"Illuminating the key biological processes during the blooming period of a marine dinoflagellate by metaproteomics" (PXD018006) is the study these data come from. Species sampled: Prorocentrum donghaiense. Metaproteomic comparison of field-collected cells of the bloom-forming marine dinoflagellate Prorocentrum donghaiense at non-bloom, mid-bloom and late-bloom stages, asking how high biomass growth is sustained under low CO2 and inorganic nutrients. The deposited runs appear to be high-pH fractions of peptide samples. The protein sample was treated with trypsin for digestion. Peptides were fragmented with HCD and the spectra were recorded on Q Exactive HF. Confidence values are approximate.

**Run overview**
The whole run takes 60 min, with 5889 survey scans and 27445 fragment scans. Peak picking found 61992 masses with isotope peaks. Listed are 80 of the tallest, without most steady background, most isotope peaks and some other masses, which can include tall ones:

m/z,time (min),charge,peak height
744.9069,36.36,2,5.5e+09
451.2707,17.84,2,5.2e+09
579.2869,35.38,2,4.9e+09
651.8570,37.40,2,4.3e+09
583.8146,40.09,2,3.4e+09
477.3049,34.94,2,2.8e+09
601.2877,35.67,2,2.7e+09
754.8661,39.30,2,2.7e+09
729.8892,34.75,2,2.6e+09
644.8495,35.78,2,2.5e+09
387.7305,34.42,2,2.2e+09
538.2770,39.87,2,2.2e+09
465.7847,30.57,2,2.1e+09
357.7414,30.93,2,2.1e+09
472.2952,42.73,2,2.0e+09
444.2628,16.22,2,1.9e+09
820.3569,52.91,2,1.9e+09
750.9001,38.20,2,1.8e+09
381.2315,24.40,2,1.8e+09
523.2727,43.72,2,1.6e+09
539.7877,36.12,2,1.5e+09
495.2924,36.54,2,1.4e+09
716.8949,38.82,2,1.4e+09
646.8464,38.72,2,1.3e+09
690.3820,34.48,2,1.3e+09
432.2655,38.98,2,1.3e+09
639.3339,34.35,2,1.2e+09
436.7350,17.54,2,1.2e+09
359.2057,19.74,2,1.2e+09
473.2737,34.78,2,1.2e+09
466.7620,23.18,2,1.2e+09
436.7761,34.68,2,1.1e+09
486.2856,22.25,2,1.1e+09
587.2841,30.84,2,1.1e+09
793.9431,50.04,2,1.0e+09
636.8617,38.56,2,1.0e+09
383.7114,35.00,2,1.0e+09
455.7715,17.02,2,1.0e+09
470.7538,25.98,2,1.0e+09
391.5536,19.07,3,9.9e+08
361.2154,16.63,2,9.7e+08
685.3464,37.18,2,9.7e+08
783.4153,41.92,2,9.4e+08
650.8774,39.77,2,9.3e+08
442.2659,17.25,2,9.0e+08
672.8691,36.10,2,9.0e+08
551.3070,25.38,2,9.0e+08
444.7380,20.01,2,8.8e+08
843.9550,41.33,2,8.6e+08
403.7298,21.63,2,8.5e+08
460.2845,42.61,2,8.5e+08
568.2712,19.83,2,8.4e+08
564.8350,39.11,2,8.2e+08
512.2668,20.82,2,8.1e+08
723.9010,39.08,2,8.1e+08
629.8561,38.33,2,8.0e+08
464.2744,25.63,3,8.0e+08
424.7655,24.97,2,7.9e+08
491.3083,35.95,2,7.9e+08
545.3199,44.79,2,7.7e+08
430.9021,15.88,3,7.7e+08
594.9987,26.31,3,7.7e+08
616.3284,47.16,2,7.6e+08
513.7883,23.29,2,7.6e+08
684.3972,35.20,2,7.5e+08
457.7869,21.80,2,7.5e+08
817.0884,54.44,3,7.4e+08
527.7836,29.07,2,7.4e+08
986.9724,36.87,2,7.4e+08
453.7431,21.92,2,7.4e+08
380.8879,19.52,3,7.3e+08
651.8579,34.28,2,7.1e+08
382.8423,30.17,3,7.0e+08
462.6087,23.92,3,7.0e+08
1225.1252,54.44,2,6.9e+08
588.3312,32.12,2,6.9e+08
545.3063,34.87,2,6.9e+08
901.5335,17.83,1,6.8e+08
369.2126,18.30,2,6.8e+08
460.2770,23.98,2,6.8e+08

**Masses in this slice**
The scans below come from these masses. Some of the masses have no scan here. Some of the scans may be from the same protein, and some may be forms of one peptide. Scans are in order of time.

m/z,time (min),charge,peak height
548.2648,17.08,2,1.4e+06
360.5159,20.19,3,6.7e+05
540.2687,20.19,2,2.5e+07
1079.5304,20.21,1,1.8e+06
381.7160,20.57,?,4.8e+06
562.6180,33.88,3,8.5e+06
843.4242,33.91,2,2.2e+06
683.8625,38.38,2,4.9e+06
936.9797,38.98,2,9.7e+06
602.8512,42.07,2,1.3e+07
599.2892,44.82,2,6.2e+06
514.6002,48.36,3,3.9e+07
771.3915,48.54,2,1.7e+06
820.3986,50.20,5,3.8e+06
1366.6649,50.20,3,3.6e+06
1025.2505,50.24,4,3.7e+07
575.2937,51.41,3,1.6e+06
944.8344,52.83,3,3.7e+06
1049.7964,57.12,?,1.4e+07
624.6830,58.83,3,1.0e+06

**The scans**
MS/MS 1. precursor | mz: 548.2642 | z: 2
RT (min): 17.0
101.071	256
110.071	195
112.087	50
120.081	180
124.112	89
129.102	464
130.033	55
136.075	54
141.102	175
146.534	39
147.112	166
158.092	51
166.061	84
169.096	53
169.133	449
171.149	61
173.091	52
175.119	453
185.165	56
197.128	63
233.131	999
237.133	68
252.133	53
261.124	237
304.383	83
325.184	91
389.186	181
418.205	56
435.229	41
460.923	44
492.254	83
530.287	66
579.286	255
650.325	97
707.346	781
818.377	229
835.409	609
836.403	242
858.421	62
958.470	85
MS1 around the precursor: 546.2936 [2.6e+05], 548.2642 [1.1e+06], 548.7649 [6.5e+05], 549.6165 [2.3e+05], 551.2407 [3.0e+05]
Matched peaks: 175.119 y1 +R, 435.229 y3 +PY, 492.254 y4 +G, 579.286 y5 +S, 650.325 y6 +A, 707.346 y7 +G, 835.409 y8 +Q, 418.205 y8++, 261.124 b2 +M(ox)L, 389.186 b3 +Q, 158.092 y1-NH3, 818.377 y8-NH3, 197.128 b2-CH4SO, 325.184 b3-CH4SO, 233.131 a2, 101.071 immonium Q, 112.087 immonium R-NH3, 136.075 immonium Y
Best match: M(ox)LQGASGPYR
Confidence: very high, 99%
Source protein: RRM domain-containing protein (PCOR1329_LOCUS78467, A0ABN9XNR3, Prorocentrum cordatum)

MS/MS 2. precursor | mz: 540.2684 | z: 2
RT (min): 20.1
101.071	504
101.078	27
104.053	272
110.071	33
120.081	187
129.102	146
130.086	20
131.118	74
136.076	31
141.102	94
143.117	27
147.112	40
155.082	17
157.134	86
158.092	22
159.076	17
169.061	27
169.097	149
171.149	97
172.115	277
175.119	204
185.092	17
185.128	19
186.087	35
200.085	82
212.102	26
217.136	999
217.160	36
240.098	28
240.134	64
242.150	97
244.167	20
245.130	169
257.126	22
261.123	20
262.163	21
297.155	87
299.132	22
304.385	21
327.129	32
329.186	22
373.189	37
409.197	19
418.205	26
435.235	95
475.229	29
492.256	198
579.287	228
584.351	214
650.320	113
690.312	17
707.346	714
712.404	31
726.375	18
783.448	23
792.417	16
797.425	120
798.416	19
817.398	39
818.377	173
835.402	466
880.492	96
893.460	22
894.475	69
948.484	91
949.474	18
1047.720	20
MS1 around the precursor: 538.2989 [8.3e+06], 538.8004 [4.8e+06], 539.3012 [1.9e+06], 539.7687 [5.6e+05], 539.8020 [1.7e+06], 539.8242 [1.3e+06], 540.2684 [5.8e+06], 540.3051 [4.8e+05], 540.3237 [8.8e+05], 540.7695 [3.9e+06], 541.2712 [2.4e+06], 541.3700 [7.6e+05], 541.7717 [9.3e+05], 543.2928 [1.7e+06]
Compared with scan 1, this peptide measures about 15.99 Da lighter. Shared peaks include that scan's y1, y3, y4, y5, y6, y7, y8 and y8++. Moved by the same mass: scan 1's b2 to 245.130, b3 to 373.189.
Matched peaks: 175.119 y1 +R, 435.235 y3 +PY, 492.256 y4 +G, 579.287 y5 +S, 650.320 y6 +A, 707.346 y7 +G, 835.402 y8 +Q, 418.205 y8++, 948.484 y9 +L, 245.130 b2 +ML, 373.189 b3 +Q, 158.092 y1-NH3, 475.229 y4-NH3, 690.312 y7-NH3, 817.398 y8-H2O, 818.377 y8-NH3, 409.197 y8-H2O++, 217.136 a2, 155.082 int. GP, 159.076 int. AS, 186.087 int. QG, 242.150 int. LQ, 257.126 int. QGA, 261.123 int. PY, 101.071 immonium Q, 104.053 immonium M, 136.076 immonium Y
Best match: MLQGASGPYR
Confidence: very high, 99%
Source protein: RRM domain-containing protein (PCOR1329_LOCUS78467, A0ABN9XNR3, Prorocentrum cordatum)

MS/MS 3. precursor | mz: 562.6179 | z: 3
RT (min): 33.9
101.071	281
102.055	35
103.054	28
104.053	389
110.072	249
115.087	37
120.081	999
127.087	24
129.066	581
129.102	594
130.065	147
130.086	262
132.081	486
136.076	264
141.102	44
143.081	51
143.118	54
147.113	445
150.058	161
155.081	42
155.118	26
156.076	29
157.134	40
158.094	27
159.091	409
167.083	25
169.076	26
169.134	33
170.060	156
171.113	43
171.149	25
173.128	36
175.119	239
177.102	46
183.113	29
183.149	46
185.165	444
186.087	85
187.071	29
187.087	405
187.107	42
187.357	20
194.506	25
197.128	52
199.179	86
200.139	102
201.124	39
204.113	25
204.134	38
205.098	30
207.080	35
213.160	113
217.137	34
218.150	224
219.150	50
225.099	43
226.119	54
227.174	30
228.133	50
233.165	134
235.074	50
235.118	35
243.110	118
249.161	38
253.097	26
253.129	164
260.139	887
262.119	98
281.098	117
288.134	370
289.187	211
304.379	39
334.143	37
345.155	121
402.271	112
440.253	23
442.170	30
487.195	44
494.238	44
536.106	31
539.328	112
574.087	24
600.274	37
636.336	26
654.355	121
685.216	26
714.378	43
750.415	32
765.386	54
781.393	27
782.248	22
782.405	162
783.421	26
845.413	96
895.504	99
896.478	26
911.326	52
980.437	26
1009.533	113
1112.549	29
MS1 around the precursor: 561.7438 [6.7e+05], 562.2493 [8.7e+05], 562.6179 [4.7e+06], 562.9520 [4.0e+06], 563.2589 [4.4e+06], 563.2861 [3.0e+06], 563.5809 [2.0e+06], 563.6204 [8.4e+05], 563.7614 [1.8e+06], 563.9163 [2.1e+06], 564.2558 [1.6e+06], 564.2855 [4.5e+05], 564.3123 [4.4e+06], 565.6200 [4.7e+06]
Matched peaks: 147.113 y1 +K, 218.150 y2 +A, 289.187 y3 +A, 402.271 y4 +I, 539.328 y5 +H, 654.355 y6 +D, 895.504 y8 +LQ, 1009.533 y9 +N, 288.134 b2 +TW, 129.102 y1-H2O, 130.086 y1-NH3, 200.139 y2-H2O, 201.124 y2-NH3, 765.386 y7-NH3, 260.139 a2, 243.110 int. QGG, 262.119 int. GGF, 494.238 int. LQDH, 101.071 immonium Q, 110.072 immonium H, 120.081 immonium F, 159.091 immonium W
Best match: TWQGGFNLQDHIAAK
Confidence: very high, 99%
Source protein: Starch synthase catalytic domain-containing protein (PCOR1329_LOCUS77910, A0ABN9XM02, Prorocentrum cordatum)

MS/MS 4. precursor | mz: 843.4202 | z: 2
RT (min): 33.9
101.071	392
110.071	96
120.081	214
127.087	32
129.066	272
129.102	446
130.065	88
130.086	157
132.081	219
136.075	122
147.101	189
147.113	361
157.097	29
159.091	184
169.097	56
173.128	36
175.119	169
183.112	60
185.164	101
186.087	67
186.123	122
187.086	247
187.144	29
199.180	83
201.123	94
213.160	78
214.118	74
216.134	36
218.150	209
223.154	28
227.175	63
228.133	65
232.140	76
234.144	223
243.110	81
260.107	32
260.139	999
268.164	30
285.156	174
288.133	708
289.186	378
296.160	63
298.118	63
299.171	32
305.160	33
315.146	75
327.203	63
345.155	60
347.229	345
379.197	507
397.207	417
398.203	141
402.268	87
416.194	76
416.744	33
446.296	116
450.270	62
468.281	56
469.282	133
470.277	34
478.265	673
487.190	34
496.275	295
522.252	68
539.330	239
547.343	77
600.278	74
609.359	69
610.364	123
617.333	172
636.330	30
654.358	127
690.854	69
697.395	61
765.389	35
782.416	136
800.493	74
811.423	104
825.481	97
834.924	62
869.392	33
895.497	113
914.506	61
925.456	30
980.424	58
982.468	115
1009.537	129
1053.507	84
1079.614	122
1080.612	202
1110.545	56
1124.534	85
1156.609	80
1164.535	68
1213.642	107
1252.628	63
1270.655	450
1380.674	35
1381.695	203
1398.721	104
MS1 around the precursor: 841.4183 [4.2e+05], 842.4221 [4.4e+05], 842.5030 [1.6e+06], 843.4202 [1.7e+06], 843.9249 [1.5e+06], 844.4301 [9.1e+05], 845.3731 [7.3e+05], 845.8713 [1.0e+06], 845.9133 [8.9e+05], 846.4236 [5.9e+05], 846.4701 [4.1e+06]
The same neutral mass as scan 3, in a different charge state and at about the same time. Shared peaks include scan 3's y1, y2, y3, y4, y5, y6, y8 and y9.
Matched peaks: 147.113 y1 +K, 218.150 y2 +A, 289.186 y3 +A, 402.268 y4 +I, 539.330 y5 +H, 654.358 y6 +D, 782.416 y7 +Q, 895.497 y8 +L, 1009.537 y9 +N, 1156.609 y10 +F, 1213.642 y11 +G, 1270.655 y12 +G, 1398.721 y13 +Q, 288.133 b2 +TW, 416.194 b3 +Q, 129.102 y1-H2O, 130.086 y1-NH3, 201.123 y2-NH3, 765.389 y7-NH3, 496.275 y9-H2O++, 1252.628 y12-H2O, 1381.695 y13-NH3, 690.854 y13-H2O++, 260.139 a2, 186.087 int. QG, 228.133 int. NL, 243.110 int. QGG, 315.146 int. WQ, 101.071 immonium Q, 110.071 immonium H, 120.081 immonium F, 159.091 immonium W
Best match: TWQGGFNLQDHIAAK
Confidence: very high, 99%
Source protein: Starch synthase catalytic domain-containing protein (PCOR1329_LOCUS77910, A0ABN9XM02, Prorocentrum cordatum)

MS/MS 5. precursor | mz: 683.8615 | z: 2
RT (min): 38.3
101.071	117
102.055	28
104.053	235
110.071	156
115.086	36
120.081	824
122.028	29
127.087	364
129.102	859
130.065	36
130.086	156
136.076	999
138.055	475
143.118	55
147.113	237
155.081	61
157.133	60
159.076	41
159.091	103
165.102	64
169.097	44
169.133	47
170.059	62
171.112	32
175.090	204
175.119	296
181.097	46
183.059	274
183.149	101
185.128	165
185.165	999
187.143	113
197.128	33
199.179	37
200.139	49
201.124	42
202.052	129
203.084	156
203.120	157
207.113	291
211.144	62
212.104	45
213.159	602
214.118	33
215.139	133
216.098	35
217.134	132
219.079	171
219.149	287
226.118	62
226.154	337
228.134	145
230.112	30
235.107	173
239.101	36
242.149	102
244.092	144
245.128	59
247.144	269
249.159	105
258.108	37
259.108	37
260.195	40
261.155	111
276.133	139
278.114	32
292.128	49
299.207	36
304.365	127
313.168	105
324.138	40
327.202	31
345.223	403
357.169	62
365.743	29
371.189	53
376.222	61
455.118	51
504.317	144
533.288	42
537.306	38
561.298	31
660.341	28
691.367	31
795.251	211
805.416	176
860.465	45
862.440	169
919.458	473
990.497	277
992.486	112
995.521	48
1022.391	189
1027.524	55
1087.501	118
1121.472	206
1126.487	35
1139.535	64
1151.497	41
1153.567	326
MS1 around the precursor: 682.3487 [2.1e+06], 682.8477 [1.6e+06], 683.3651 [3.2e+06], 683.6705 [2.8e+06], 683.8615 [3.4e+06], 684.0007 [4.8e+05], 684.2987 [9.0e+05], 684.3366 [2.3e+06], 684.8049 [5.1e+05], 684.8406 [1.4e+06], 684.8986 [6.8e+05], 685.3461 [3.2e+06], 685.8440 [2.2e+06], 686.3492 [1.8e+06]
Matched peaks: 175.119 y1 +R, 345.223 y3 +GL, 862.440 y8, 919.458 y9 +G, 990.497 y10 +A, 1153.567 y11 +Y, 213.159 b2 +VI, 376.222 b3 +Y, 561.298 b6 +AGG, 805.416 b8 +PF, 185.165 a2, 212.104 int. GGP, 292.128 int. YAG, 120.081 immonium F, 136.076 immonium Y
Best match: VIYAGGPFTDGLR with an M+1 precursor
Confidence: very high, 99%
Source protein: glycerol-3-phosphate dehydrogenase (PCOR1329_LOCUS14856, A0ABN9QWU4, Prorocentrum cordatum)

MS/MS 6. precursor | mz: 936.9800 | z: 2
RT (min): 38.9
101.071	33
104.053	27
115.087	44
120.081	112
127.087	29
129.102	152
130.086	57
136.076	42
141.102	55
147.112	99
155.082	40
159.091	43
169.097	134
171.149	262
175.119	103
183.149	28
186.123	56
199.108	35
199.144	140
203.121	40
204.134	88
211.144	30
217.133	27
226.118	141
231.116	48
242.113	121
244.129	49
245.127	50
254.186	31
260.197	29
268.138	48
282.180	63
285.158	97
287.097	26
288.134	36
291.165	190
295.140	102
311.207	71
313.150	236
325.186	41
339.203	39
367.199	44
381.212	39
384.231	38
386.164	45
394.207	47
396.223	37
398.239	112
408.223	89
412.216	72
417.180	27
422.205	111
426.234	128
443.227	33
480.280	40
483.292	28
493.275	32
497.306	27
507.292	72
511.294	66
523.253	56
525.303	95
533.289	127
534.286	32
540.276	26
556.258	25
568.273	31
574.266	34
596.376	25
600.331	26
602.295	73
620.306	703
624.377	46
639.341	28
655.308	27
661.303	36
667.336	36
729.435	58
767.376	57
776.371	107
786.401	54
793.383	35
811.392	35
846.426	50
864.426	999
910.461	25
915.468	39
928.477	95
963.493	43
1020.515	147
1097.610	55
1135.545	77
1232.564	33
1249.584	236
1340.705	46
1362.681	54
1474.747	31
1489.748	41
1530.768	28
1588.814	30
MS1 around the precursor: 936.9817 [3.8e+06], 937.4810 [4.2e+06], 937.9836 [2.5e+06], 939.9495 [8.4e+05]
Matched peaks: -
Best match: no confident match

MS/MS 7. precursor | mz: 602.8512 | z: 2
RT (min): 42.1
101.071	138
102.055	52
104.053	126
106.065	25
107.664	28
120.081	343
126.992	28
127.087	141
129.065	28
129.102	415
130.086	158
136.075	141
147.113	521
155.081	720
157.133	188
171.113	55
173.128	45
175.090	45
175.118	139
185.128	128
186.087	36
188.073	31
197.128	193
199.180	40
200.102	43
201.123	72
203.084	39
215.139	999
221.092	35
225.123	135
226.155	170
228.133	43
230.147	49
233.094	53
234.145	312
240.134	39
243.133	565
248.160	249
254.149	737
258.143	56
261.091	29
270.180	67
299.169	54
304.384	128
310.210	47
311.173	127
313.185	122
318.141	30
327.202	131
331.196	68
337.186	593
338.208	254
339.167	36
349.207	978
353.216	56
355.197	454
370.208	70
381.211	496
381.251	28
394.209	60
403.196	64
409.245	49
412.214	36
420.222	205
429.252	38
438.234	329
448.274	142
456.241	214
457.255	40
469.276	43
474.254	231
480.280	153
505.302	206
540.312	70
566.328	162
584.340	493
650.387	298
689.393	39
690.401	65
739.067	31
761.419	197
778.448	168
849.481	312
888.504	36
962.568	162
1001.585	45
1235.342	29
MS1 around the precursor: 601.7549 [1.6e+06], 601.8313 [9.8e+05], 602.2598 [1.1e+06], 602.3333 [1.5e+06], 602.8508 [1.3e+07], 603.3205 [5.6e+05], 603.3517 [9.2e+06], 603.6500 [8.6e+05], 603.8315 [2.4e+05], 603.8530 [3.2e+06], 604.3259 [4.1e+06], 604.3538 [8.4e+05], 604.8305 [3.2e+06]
Matched peaks: 147.113 y1 +K, 234.145 y2 +S, 381.211 y3 +F, 480.280 y4 +V, 650.387 y6 +GL, 778.448 y7 +Q, 849.481 y8 +A, 962.568 y9 +L, 243.133 b2 +EL, 129.102 y1-H2O, 130.086 y1-NH3, 761.419 y7-NH3, 225.123 b2-H2O, 338.208 b3-H2O, 409.245 b4-H2O, 102.055 a1, 215.139 a2, 270.180 int. GLV, 299.169 int. QGL, 313.185 int. LAQ, 370.208 int. LAQG, 101.071 immonium Q, 120.081 immonium F
Best match: ELLAQGLVFSK
Confidence: very high, 99%
Source protein: Eukaryotic translation initiation factor 3 subunit C (PCOR1329_LOCUS17165, A0ABN9R6N6, Prorocentrum cordatum)

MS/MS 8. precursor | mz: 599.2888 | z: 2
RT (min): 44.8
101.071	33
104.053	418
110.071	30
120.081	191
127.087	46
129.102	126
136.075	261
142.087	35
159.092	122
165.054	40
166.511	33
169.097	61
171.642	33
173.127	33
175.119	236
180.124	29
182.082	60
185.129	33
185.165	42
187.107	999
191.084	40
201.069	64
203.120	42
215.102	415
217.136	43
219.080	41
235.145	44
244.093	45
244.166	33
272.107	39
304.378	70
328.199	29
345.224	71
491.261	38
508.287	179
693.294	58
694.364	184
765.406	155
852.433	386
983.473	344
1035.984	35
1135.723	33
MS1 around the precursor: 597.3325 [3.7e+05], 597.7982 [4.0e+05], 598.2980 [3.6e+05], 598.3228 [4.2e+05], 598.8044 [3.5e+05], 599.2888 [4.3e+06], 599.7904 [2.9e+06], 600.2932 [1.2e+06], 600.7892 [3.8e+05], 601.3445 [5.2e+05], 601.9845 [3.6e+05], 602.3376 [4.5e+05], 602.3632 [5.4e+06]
Matched peaks: 175.119 y1 +R, 345.224 y3 +GI, 508.287 y4 +Y, 694.364 y5 +W, 765.406 y6 +A, 852.433 y7 +S, 983.473 y8 +M, 215.102 b2 +DV, 328.199 y3-NH3, 491.261 y4-NH3, 187.107 a2, 191.084 int. MS-CO, 201.069 int. MS-H2O, 219.080 int. MS, 104.053 immonium M, 136.075 immonium Y, 159.092 immonium W
Best match: DVMSAWYGIR
Confidence: very high, 99%
Source protein: glycerol-3-phosphate dehydrogenase (PCOR1329_LOCUS14856, A0ABN9QWU4, Prorocentrum cordatum)

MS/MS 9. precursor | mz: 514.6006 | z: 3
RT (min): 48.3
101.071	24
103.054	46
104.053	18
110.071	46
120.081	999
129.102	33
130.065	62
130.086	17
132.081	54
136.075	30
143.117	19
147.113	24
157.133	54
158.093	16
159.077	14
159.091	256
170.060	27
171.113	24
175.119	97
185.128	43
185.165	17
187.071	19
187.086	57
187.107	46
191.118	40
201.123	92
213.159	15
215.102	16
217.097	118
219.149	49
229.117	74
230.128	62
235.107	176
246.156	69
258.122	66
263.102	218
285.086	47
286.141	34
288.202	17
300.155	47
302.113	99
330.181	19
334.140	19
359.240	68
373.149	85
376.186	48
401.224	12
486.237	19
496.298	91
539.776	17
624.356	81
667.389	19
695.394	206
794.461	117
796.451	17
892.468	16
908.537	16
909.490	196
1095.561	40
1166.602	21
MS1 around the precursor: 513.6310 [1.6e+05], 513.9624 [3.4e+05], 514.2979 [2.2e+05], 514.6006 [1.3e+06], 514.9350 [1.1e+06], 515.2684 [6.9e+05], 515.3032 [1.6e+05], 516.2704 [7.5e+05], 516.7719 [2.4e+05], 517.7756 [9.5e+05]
Matched peaks: 175.119 y1 +R, 246.156 y2 +A, 359.240 y3 +L, 496.298 y4 +H, 624.356 y5 +Q, 695.394 y6 +A, 794.461 y7 +V, 909.490 y8 +D, 1095.561 y9 +W, 1166.602 y10 +A, 263.102 b2 +FD, 376.186 b3 +L, 158.093 y1-NH3, 892.468 y8-NH3, 539.776 y9-NH3++, 235.107 a2, 143.117 int. VA-CO, 157.133 int. LA-CO, 171.113 int. VA, 185.128 int. LA, 187.107 int. DV-CO, 201.123 int. DL-CO, 215.102 int. DV, 229.117 int. DL, 230.128 int. AW-CO, 258.122 int. AW, 286.141 int. DVA, 300.155 int. DLA, 302.113 int. WD, 373.149 int. AWD, 486.237 int. DLAW, 101.071 immonium Q, 110.071 immonium H, 120.081 immonium F, 159.091 immonium W
Best match: FDLAWDVAQHLAR
Confidence: very high, 99%
Source protein: glycerol-3-phosphate dehydrogenase (PCOR1329_LOCUS14856, A0ABN9QWU4, Prorocentrum cordatum)

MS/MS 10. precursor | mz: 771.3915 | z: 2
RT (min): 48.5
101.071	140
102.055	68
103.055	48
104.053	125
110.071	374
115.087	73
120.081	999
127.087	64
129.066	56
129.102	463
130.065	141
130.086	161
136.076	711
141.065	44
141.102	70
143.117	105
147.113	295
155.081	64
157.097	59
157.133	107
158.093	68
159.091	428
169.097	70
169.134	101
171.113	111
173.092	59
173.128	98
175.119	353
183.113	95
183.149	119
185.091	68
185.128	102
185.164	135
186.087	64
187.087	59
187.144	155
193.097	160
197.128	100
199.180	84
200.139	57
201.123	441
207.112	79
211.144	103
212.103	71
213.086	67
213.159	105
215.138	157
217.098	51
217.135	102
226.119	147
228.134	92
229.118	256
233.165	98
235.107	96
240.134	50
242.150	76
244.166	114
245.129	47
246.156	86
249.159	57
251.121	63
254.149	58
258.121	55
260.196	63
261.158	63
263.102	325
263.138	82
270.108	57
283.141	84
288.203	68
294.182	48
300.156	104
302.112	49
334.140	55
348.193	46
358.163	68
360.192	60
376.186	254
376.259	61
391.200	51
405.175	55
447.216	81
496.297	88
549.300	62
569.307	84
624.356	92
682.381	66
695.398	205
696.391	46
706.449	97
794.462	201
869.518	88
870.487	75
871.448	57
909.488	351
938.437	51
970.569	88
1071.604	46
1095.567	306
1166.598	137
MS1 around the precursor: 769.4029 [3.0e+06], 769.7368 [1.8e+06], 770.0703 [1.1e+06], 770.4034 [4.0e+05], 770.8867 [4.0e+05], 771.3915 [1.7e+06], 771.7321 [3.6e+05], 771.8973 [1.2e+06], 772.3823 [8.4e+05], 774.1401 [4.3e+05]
Same neutral mass as scan 9, in a different charge state and at about the same time. Recurring here: scan 9's y2, y4, y5, y6, y7, y8, y9 and y10.
Matched peaks: 175.119 y1 +R, 246.156 y2 +A, 496.297 y4 +HL, 624.356 y5 +Q, 695.398 y6 +A, 794.462 y7 +V, 909.488 y8 +D, 1095.567 y9 +W, 1166.598 y10 +A, 263.102 b2 +FD, 376.186 b3 +L, 158.093 y1-NH3, 235.107 a2, 348.193 a3, 300.156 int. DLA, 101.071 immonium Q, 110.071 immonium H, 120.081 immonium F, 159.091 immonium W
Best match: FDLAWDVAQHLAR
Confidence: high, 90%
Source protein: glycerol-3-phosphate dehydrogenase (PCOR1329_LOCUS14856, A0ABN9QWU4, Prorocentrum cordatum)

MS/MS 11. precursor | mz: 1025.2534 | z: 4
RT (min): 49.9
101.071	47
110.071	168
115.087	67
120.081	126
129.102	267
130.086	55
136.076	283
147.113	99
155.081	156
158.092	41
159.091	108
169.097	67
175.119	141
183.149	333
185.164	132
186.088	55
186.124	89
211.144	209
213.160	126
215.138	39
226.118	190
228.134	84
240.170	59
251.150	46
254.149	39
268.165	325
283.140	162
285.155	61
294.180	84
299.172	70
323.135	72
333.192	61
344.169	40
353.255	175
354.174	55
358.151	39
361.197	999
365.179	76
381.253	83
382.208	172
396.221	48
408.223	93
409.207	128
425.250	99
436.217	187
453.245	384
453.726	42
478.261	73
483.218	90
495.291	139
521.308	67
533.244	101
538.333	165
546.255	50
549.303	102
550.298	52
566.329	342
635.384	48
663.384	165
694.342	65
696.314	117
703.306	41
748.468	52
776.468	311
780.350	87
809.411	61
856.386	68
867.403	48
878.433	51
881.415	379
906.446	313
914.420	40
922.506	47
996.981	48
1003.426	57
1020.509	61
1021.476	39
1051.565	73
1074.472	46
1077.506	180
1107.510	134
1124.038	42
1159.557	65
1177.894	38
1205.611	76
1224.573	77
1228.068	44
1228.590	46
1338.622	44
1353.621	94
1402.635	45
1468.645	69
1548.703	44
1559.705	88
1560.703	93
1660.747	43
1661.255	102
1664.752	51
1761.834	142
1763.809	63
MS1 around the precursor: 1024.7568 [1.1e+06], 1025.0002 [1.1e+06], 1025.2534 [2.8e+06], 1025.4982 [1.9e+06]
Matched peaks: 175.119 y1 +R, 361.197 y2 +W, 533.244 y4 +GD, 696.314 y5 +Y, 906.446 y7 +PL, 453.726 y7++, 1020.509 y8 +N, 1077.506 y9 +G, 1224.573 y10 +F, 1353.621 y11 +E, 1468.645 y12 +D, 1664.752 y14 +PV, 1761.834 y15 +P, 881.415 y15++, 1124.038 y20++, 1159.557 y21++ +A, 1228.068 y22++ +H, 1660.747 y30++, 1107.510 y30+++, 211.144 b2 +IP, 268.165 b3 +G, 381.253 b4 +L, 495.291 b5 +N, 566.329 b6 +A, 663.384 b7 +P, 776.468 b8 +I, 158.092 y1-NH3, 344.169 y2-NH3, 478.261 b5-NH3, 549.303 b6-NH3, 183.149 a2, 240.170 a3, 353.255 a4, 538.333 a6, 635.384 a7, 748.468 a8, 155.081 int. PG, 169.097 int. AP, 186.088 int. NA, 186.124 int. GK, 226.118 int. PQ, 228.134 int. LN, 283.140 int. NAP, 285.155 int. GLN, 294.180 int. PPV, 299.172 int. LNA, 354.174 int. PQGA, 358.151 int. GYH, 382.208 int. PGLN, 396.221 int. LNAP, 409.207 int. PPVD, 453.245 int. PGLNA, 483.218 int. PQGAE, 546.255 int. PLYGD, 550.298 int. PGLNAP, 101.071 immonium Q, 110.071 immonium H, 120.081 immonium F, 136.076 immonium Y, 159.091 immonium W, 1661.255 y30++ isotope
Best match: IPGLNAPIPQGAEYGYHAGGWGKPPVDEFGNPLYGDWR with an M+2 precursor
Confidence: high, 95%
Source protein: PSP proline-rich domain-containing protein (PCOR1329_LOCUS75537, A0ABN9XG28, Prorocentrum cordatum)

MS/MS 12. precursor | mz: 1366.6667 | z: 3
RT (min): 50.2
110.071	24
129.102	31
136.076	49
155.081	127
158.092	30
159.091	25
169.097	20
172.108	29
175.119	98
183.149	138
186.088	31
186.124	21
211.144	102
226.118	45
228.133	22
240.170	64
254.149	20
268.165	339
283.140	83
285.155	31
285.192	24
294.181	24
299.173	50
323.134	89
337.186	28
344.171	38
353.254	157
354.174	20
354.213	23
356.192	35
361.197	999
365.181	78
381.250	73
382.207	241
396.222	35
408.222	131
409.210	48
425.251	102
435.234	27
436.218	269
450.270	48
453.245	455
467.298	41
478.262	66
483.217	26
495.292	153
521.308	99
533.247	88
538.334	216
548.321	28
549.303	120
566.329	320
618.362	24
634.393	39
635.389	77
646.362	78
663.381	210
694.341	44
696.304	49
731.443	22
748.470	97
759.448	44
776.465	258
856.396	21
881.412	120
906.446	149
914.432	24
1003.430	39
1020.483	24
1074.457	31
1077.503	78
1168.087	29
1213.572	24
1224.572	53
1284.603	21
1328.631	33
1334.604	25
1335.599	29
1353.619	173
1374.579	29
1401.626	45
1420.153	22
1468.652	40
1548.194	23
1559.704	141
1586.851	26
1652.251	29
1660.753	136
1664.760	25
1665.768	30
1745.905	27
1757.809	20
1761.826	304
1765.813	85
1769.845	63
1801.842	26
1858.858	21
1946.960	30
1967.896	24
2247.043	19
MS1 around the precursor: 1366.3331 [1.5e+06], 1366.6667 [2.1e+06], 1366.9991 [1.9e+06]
Matched peaks: 175.119 y1 +R, 361.197 y2 +W, 533.247 y4 +GD, 696.304 y5 +Y, 906.446 y7 +PL, 1020.483 y8 +N, 1077.503 y9 +G, 1224.572 y10 +F, 1353.619 y11 +E, 1468.652 y12 +D, 1664.760 y14 +PV, 1761.826 y15 +P, 881.412 y15++, 1946.960 y17 +GK, 2247.043 y20 +GGW, 1548.194 y28++, 1660.753 y30++ +PQ, 1765.813 y32++ +PI, 211.144 b2 +IP, 268.165 b3 +G, 381.250 b4 +L, 495.292 b5 +N, 566.329 b6 +A, 663.381 b7 +P, 776.465 b8 +I, 1168.087 b23++, 158.092 y1-NH3, 344.171 y2-NH3, 1335.599 y11-H2O, 1652.251 y30-NH3++, 478.262 b5-NH3, 548.321 b6-H2O, 549.303 b6-NH3, 646.362 b7-NH3, 759.448 b8-NH3, 183.149 a2, 240.170 a3, 353.254 a4, 467.298 a5, 538.334 a6, 635.389 a7, 748.470 a8, 155.081 int. PG, 169.097 int. AP, 186.088 int. NA, 186.124 int. GK, 226.118 int. PQ, 228.133 int. LN, 283.140 int. NAP, 285.155 int. GLN, 294.181 int. PPV, 299.173 int. LNA, 354.174 int. PQGA, 356.192 int. GLNA, 382.207 int. PGLN, 396.222 int. LNAP, 409.210 int. PPVD, 453.245 int. PGLNA, 483.217 int. PQGAE, 110.071 immonium H, 136.076 immonium Y, 159.091 immonium W, 1665.768 y14 isotope
Best match: IPGLNAPIPQGAEYGYHAGGWGKPPVDEFGNPLYGDWR with an M+2 precursor
Confidence: very high, 99%
Source protein: PSP proline-rich domain-containing protein (PCOR1329_LOCUS75537, A0ABN9XG28, Prorocentrum cordatum)

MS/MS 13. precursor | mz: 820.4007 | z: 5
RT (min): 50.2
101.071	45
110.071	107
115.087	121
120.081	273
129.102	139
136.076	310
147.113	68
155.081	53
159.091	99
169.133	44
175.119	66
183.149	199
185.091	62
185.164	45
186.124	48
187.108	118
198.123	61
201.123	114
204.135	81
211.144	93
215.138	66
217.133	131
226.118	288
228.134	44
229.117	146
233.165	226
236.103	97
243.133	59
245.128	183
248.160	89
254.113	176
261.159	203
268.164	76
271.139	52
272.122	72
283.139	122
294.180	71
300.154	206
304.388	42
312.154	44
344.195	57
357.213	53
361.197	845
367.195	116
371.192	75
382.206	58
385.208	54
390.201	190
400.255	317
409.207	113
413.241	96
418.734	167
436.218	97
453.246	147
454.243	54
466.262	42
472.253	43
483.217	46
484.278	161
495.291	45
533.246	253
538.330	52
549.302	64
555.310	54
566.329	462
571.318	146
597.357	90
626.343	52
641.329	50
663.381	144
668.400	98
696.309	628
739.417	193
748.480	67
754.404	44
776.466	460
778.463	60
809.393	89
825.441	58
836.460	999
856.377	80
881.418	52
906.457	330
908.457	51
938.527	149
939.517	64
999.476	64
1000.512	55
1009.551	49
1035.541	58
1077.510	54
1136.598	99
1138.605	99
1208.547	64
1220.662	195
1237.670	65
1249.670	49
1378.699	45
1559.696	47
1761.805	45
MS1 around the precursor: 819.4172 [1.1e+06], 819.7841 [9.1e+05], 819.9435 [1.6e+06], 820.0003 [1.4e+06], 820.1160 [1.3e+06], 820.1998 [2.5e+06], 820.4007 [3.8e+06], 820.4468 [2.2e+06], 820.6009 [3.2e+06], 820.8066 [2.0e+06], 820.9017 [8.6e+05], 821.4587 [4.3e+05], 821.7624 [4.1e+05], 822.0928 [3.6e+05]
Matched peaks: 175.119 y1 +R, 361.197 y2 +W, 533.246 y4 +GD, 696.309 y5 +Y, 809.393 y6 +L, 1077.510 y9 +GNP, 1761.805 y15, 881.418 y15++, 211.144 b2 +IP, 268.164 b3 +G, 495.291 b5 +LN, 566.329 b6 +A, 663.381 b7 +P, 776.466 b8 +I, 549.302 b6-NH3, 183.149 a2, 538.330 a6, 283.139 int. NAP, 294.180 int. PPV, 312.154 int. PVD, 382.206 int. PGLN, 409.207 int. PPVD, 453.246 int. PGLNA, 483.217 int. PQGAE, 101.071 immonium Q, 110.071 immonium H, 120.081 immonium F, 136.076 immonium Y, 159.091 immonium W
Best match: IPGLNAPIPQGAEYGYHAGGWGKPPVDEFGNPLYGDWR with an M+2 precursor
Confidence: moderate, 80%
Alternative assignments: IPGLNAPIPQ(deam)GAEYGYHAGGWGKPPVDEFGNPLYGDWR with an M+1 precursor [very low, 5%]
A deamidated peptide is hard to tell from a heavier isotope of the unmodified one.
Source protein: PSP proline-rich domain-containing protein (PCOR1329_LOCUS75537, A0ABN9XG28, Prorocentrum cordatum)

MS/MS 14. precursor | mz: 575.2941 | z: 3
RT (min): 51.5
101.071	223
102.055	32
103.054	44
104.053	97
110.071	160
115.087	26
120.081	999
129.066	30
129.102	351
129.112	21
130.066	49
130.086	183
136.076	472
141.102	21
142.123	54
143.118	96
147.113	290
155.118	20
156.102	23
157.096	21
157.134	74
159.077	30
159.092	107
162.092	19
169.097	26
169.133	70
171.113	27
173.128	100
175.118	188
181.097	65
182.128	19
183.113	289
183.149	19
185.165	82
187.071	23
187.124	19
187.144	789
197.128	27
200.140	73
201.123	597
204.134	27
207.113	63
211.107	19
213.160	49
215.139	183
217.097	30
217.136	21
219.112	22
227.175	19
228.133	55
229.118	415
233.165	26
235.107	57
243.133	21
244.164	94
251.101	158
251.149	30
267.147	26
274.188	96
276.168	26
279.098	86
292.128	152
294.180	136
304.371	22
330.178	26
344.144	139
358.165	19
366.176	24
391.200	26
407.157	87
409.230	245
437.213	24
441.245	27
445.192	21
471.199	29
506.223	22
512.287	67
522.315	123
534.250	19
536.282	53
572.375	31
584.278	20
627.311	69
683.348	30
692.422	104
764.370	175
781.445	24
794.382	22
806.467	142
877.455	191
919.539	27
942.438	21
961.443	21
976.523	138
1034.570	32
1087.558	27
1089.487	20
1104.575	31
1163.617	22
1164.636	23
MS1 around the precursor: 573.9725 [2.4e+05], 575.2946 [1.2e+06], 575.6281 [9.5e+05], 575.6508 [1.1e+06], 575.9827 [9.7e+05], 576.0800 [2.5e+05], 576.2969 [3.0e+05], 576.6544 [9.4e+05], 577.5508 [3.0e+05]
Matched peaks: 147.113 y1 +K, 294.180 y2 +F, 441.245 y3 +F, 512.287 y4 +A, 627.311 y5 +D, 764.370 y6 +H, 877.455 y7 +L, 976.523 y8 +V, 1104.575 y9 +Q, 229.118 b2 +LD, 129.102 y1-H2O, 130.086 y1-NH3, 276.168 y2-H2O, 1087.558 y9-NH3, 211.107 b2-H2O, 201.123 a2, 159.077 int. DA-CO, 185.165 int. VL-CO, 187.071 int. DA, 200.140 int. QV-CO, 213.160 int. VL, 219.112 int. AF, 228.133 int. QV, 251.101 int. DY-CO, 251.149 int. LH, 279.098 int. DY, 292.128 int. YQ, 344.144 int. DID, 366.176 int. LHD, 391.200 int. YQV, 407.157 int. DYQ, 437.213 int. LHDA, 471.199 int. HDAF, 506.223 int. DYQV, 101.071 immonium Q, 110.071 immonium H, 120.081 immonium F, 136.076 immonium Y
Best match: LDIDYQVLHDAFFK
Confidence: very high, 99%
Source protein: PSP proline-rich domain-containing protein (PCOR1329_LOCUS75537, A0ABN9XG28, Prorocentrum cordatum)

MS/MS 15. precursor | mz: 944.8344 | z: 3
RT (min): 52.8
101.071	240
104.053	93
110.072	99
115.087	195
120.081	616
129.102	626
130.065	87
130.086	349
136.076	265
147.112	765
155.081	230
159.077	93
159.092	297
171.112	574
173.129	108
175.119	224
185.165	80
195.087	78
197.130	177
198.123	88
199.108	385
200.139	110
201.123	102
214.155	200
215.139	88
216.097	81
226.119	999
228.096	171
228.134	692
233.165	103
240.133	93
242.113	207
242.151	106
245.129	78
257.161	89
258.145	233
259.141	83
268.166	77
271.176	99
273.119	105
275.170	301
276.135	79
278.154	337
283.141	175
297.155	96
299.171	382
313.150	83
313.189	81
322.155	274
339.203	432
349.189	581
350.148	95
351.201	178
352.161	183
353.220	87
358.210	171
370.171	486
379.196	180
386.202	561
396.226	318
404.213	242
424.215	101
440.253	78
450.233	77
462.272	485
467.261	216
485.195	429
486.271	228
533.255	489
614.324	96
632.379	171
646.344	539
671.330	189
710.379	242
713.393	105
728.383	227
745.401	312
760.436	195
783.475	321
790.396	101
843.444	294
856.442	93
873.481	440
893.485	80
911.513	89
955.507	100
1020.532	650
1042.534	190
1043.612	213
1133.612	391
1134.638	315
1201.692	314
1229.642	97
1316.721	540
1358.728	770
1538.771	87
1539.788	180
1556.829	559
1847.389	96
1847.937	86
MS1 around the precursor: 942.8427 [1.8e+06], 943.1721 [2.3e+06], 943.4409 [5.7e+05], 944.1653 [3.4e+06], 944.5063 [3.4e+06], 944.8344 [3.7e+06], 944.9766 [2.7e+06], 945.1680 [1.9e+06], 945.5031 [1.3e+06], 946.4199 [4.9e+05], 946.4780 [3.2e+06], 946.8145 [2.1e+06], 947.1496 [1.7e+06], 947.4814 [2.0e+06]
Matched peaks: 147.112 y1 +K, 275.170 y2 +Q, 404.213 y3 +E, 533.255 y4 +E, 646.344 y5 +L, 745.401 y6 +V, 1020.532 y8 +FQ, 1133.612 y9 +L, 1358.728 y11 +PQ, 1556.829 y13 +PT, 228.134 b3 +GGI, 299.171 b4 +A, 386.202 b5 +S, 129.102 y1-H2O, 130.086 y1-NH3, 257.161 y2-H2O, 258.145 y2-NH3, 856.442 y7-NH3, 1539.788 y13-NH3, 467.261 b6-H2O, 710.379 b9-H2O, 200.139 a3, 271.176 a4, 358.210 a5, 242.151 int. GIA, 339.203 int. PQL, 424.215 int. PTPQ, 486.271 int. PQLF, 614.324 int. PQLFQ, 713.393 int. PQLFQV, 101.071 immonium Q, 120.081 immonium F
Best match: GGIASVSGVSSASLTPTPQLFQVLEEQK with an M+2 precursor
Confidence: very high, 99%
Source protein: PSP proline-rich domain-containing protein (PCOR1329_LOCUS75537, A0ABN9XG28, Prorocentrum cordatum)

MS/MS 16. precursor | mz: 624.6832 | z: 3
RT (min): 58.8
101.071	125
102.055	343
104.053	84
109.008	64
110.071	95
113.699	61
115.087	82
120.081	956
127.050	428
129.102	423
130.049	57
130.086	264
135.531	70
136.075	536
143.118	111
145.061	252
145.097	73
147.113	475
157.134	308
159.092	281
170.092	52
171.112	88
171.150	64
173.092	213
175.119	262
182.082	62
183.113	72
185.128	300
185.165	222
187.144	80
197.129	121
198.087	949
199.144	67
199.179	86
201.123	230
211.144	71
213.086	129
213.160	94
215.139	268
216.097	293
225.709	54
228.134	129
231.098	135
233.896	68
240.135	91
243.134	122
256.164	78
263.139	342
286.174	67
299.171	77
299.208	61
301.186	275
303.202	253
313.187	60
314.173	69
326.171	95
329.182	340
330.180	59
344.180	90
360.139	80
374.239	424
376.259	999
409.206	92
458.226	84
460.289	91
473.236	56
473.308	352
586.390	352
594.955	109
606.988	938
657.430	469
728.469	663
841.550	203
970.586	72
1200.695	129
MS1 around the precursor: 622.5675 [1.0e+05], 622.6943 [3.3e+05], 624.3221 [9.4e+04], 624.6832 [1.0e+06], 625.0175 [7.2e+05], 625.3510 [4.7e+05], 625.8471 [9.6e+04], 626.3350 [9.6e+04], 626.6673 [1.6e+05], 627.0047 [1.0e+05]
Matched peaks: -
Best match: unidentified

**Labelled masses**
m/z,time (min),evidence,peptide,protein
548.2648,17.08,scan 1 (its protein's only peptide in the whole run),M(ox)LQGASGPYR,RRM domain-containing protein (A0ABN9XNR3) (rests on one peptide)
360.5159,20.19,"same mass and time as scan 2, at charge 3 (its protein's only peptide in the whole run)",MLQGASGPYR,RRM domain-containing protein (A0ABN9XNR3) (rests on one peptide)
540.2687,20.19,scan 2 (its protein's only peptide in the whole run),MLQGASGPYR,RRM domain-containing protein (A0ABN9XNR3) (rests on one peptide)
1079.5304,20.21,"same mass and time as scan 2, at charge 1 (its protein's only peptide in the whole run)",MLQGASGPYR,RRM domain-containing protein (A0ABN9XNR3) (rests on one peptide)
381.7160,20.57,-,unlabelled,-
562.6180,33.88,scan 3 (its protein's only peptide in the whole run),TWQGGFNLQDHIAAK,Starch synthase catalytic domain-containing protein (A0ABN9XM02) (rests on one peptide)
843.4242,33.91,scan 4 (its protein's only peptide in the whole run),TWQGGFNLQDHIAAK,Starch synthase catalytic domain-containing protein (A0ABN9XM02) (rests on one peptide)
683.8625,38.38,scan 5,VIYAGGPFTDGLR with an M+1 precursor,glycerol-3-phosphate dehydrogenase (A0ABN9QWU4)
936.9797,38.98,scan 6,unlabelled,-
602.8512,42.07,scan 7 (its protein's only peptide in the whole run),ELLAQGLVFSK,Eukaryotic translation initiation factor 3 subunit C (A0ABN9R6N6) (rests on one peptide)
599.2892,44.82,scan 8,DVMSAWYGIR,glycerol-3-phosphate dehydrogenase (A0ABN9QWU4)
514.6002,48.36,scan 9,FDLAWDVAQHLAR,glycerol-3-phosphate dehydrogenase (A0ABN9QWU4)
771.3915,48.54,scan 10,FDLAWDVAQHLAR,glycerol-3-phosphate dehydrogenase (A0ABN9QWU4)
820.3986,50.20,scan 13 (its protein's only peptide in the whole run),IPGLNAPIPQGAEYGYHAGGWGKPPVDEFGNPLYGDWR with an M+2 precursor (uncertain),PSP proline-rich domain-containing protein (A0ABN9XG28) (rests on one peptide)
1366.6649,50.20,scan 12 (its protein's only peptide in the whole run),IPGLNAPIPQGAEYGYHAGGWGKPPVDEFGNPLYGDWR with an M+2 precursor,PSP proline-rich domain-containing protein (A0ABN9XG28) (rests on one peptide)
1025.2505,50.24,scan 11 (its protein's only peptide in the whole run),IPGLNAPIPQGAEYGYHAGGWGKPPVDEFGNPLYGDWR with an M+2 precursor,PSP proline-rich domain-containing protein (A0ABN9XG28) (rests on one peptide)
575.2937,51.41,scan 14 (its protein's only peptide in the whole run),LDIDYQVLHDAFFK,PSP proline-rich domain-containing protein (A0ABN9XG28) (rests on one peptide)
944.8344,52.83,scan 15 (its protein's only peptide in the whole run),GGIASVSGVSSASLTPTPQLFQVLEEQK with an M+2 precursor,PSP proline-rich domain-containing protein (A0ABN9XG28) (rests on one peptide)
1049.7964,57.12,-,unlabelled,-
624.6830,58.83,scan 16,unlabelled,-

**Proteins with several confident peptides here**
- Scans 5, 8, 9 and 10: 3 peptides of glycerol-3-phosphate dehydrogenase (PCOR1329_LOCUS14856, A0ABN9QWU4, Prorocentrum cordatum). These scans cover residues 344-356, 452-461 and 559-571 of its 795 residues.
- Scans 11, 12, 13, 14 and 15: 3 peptides of PSP proline-rich domain-containing protein (PCOR1329_LOCUS75537, A0ABN9XG28, Prorocentrum cordatum). These scans cover residues 323-336, 404-441 and 535-562 of its 834 residues.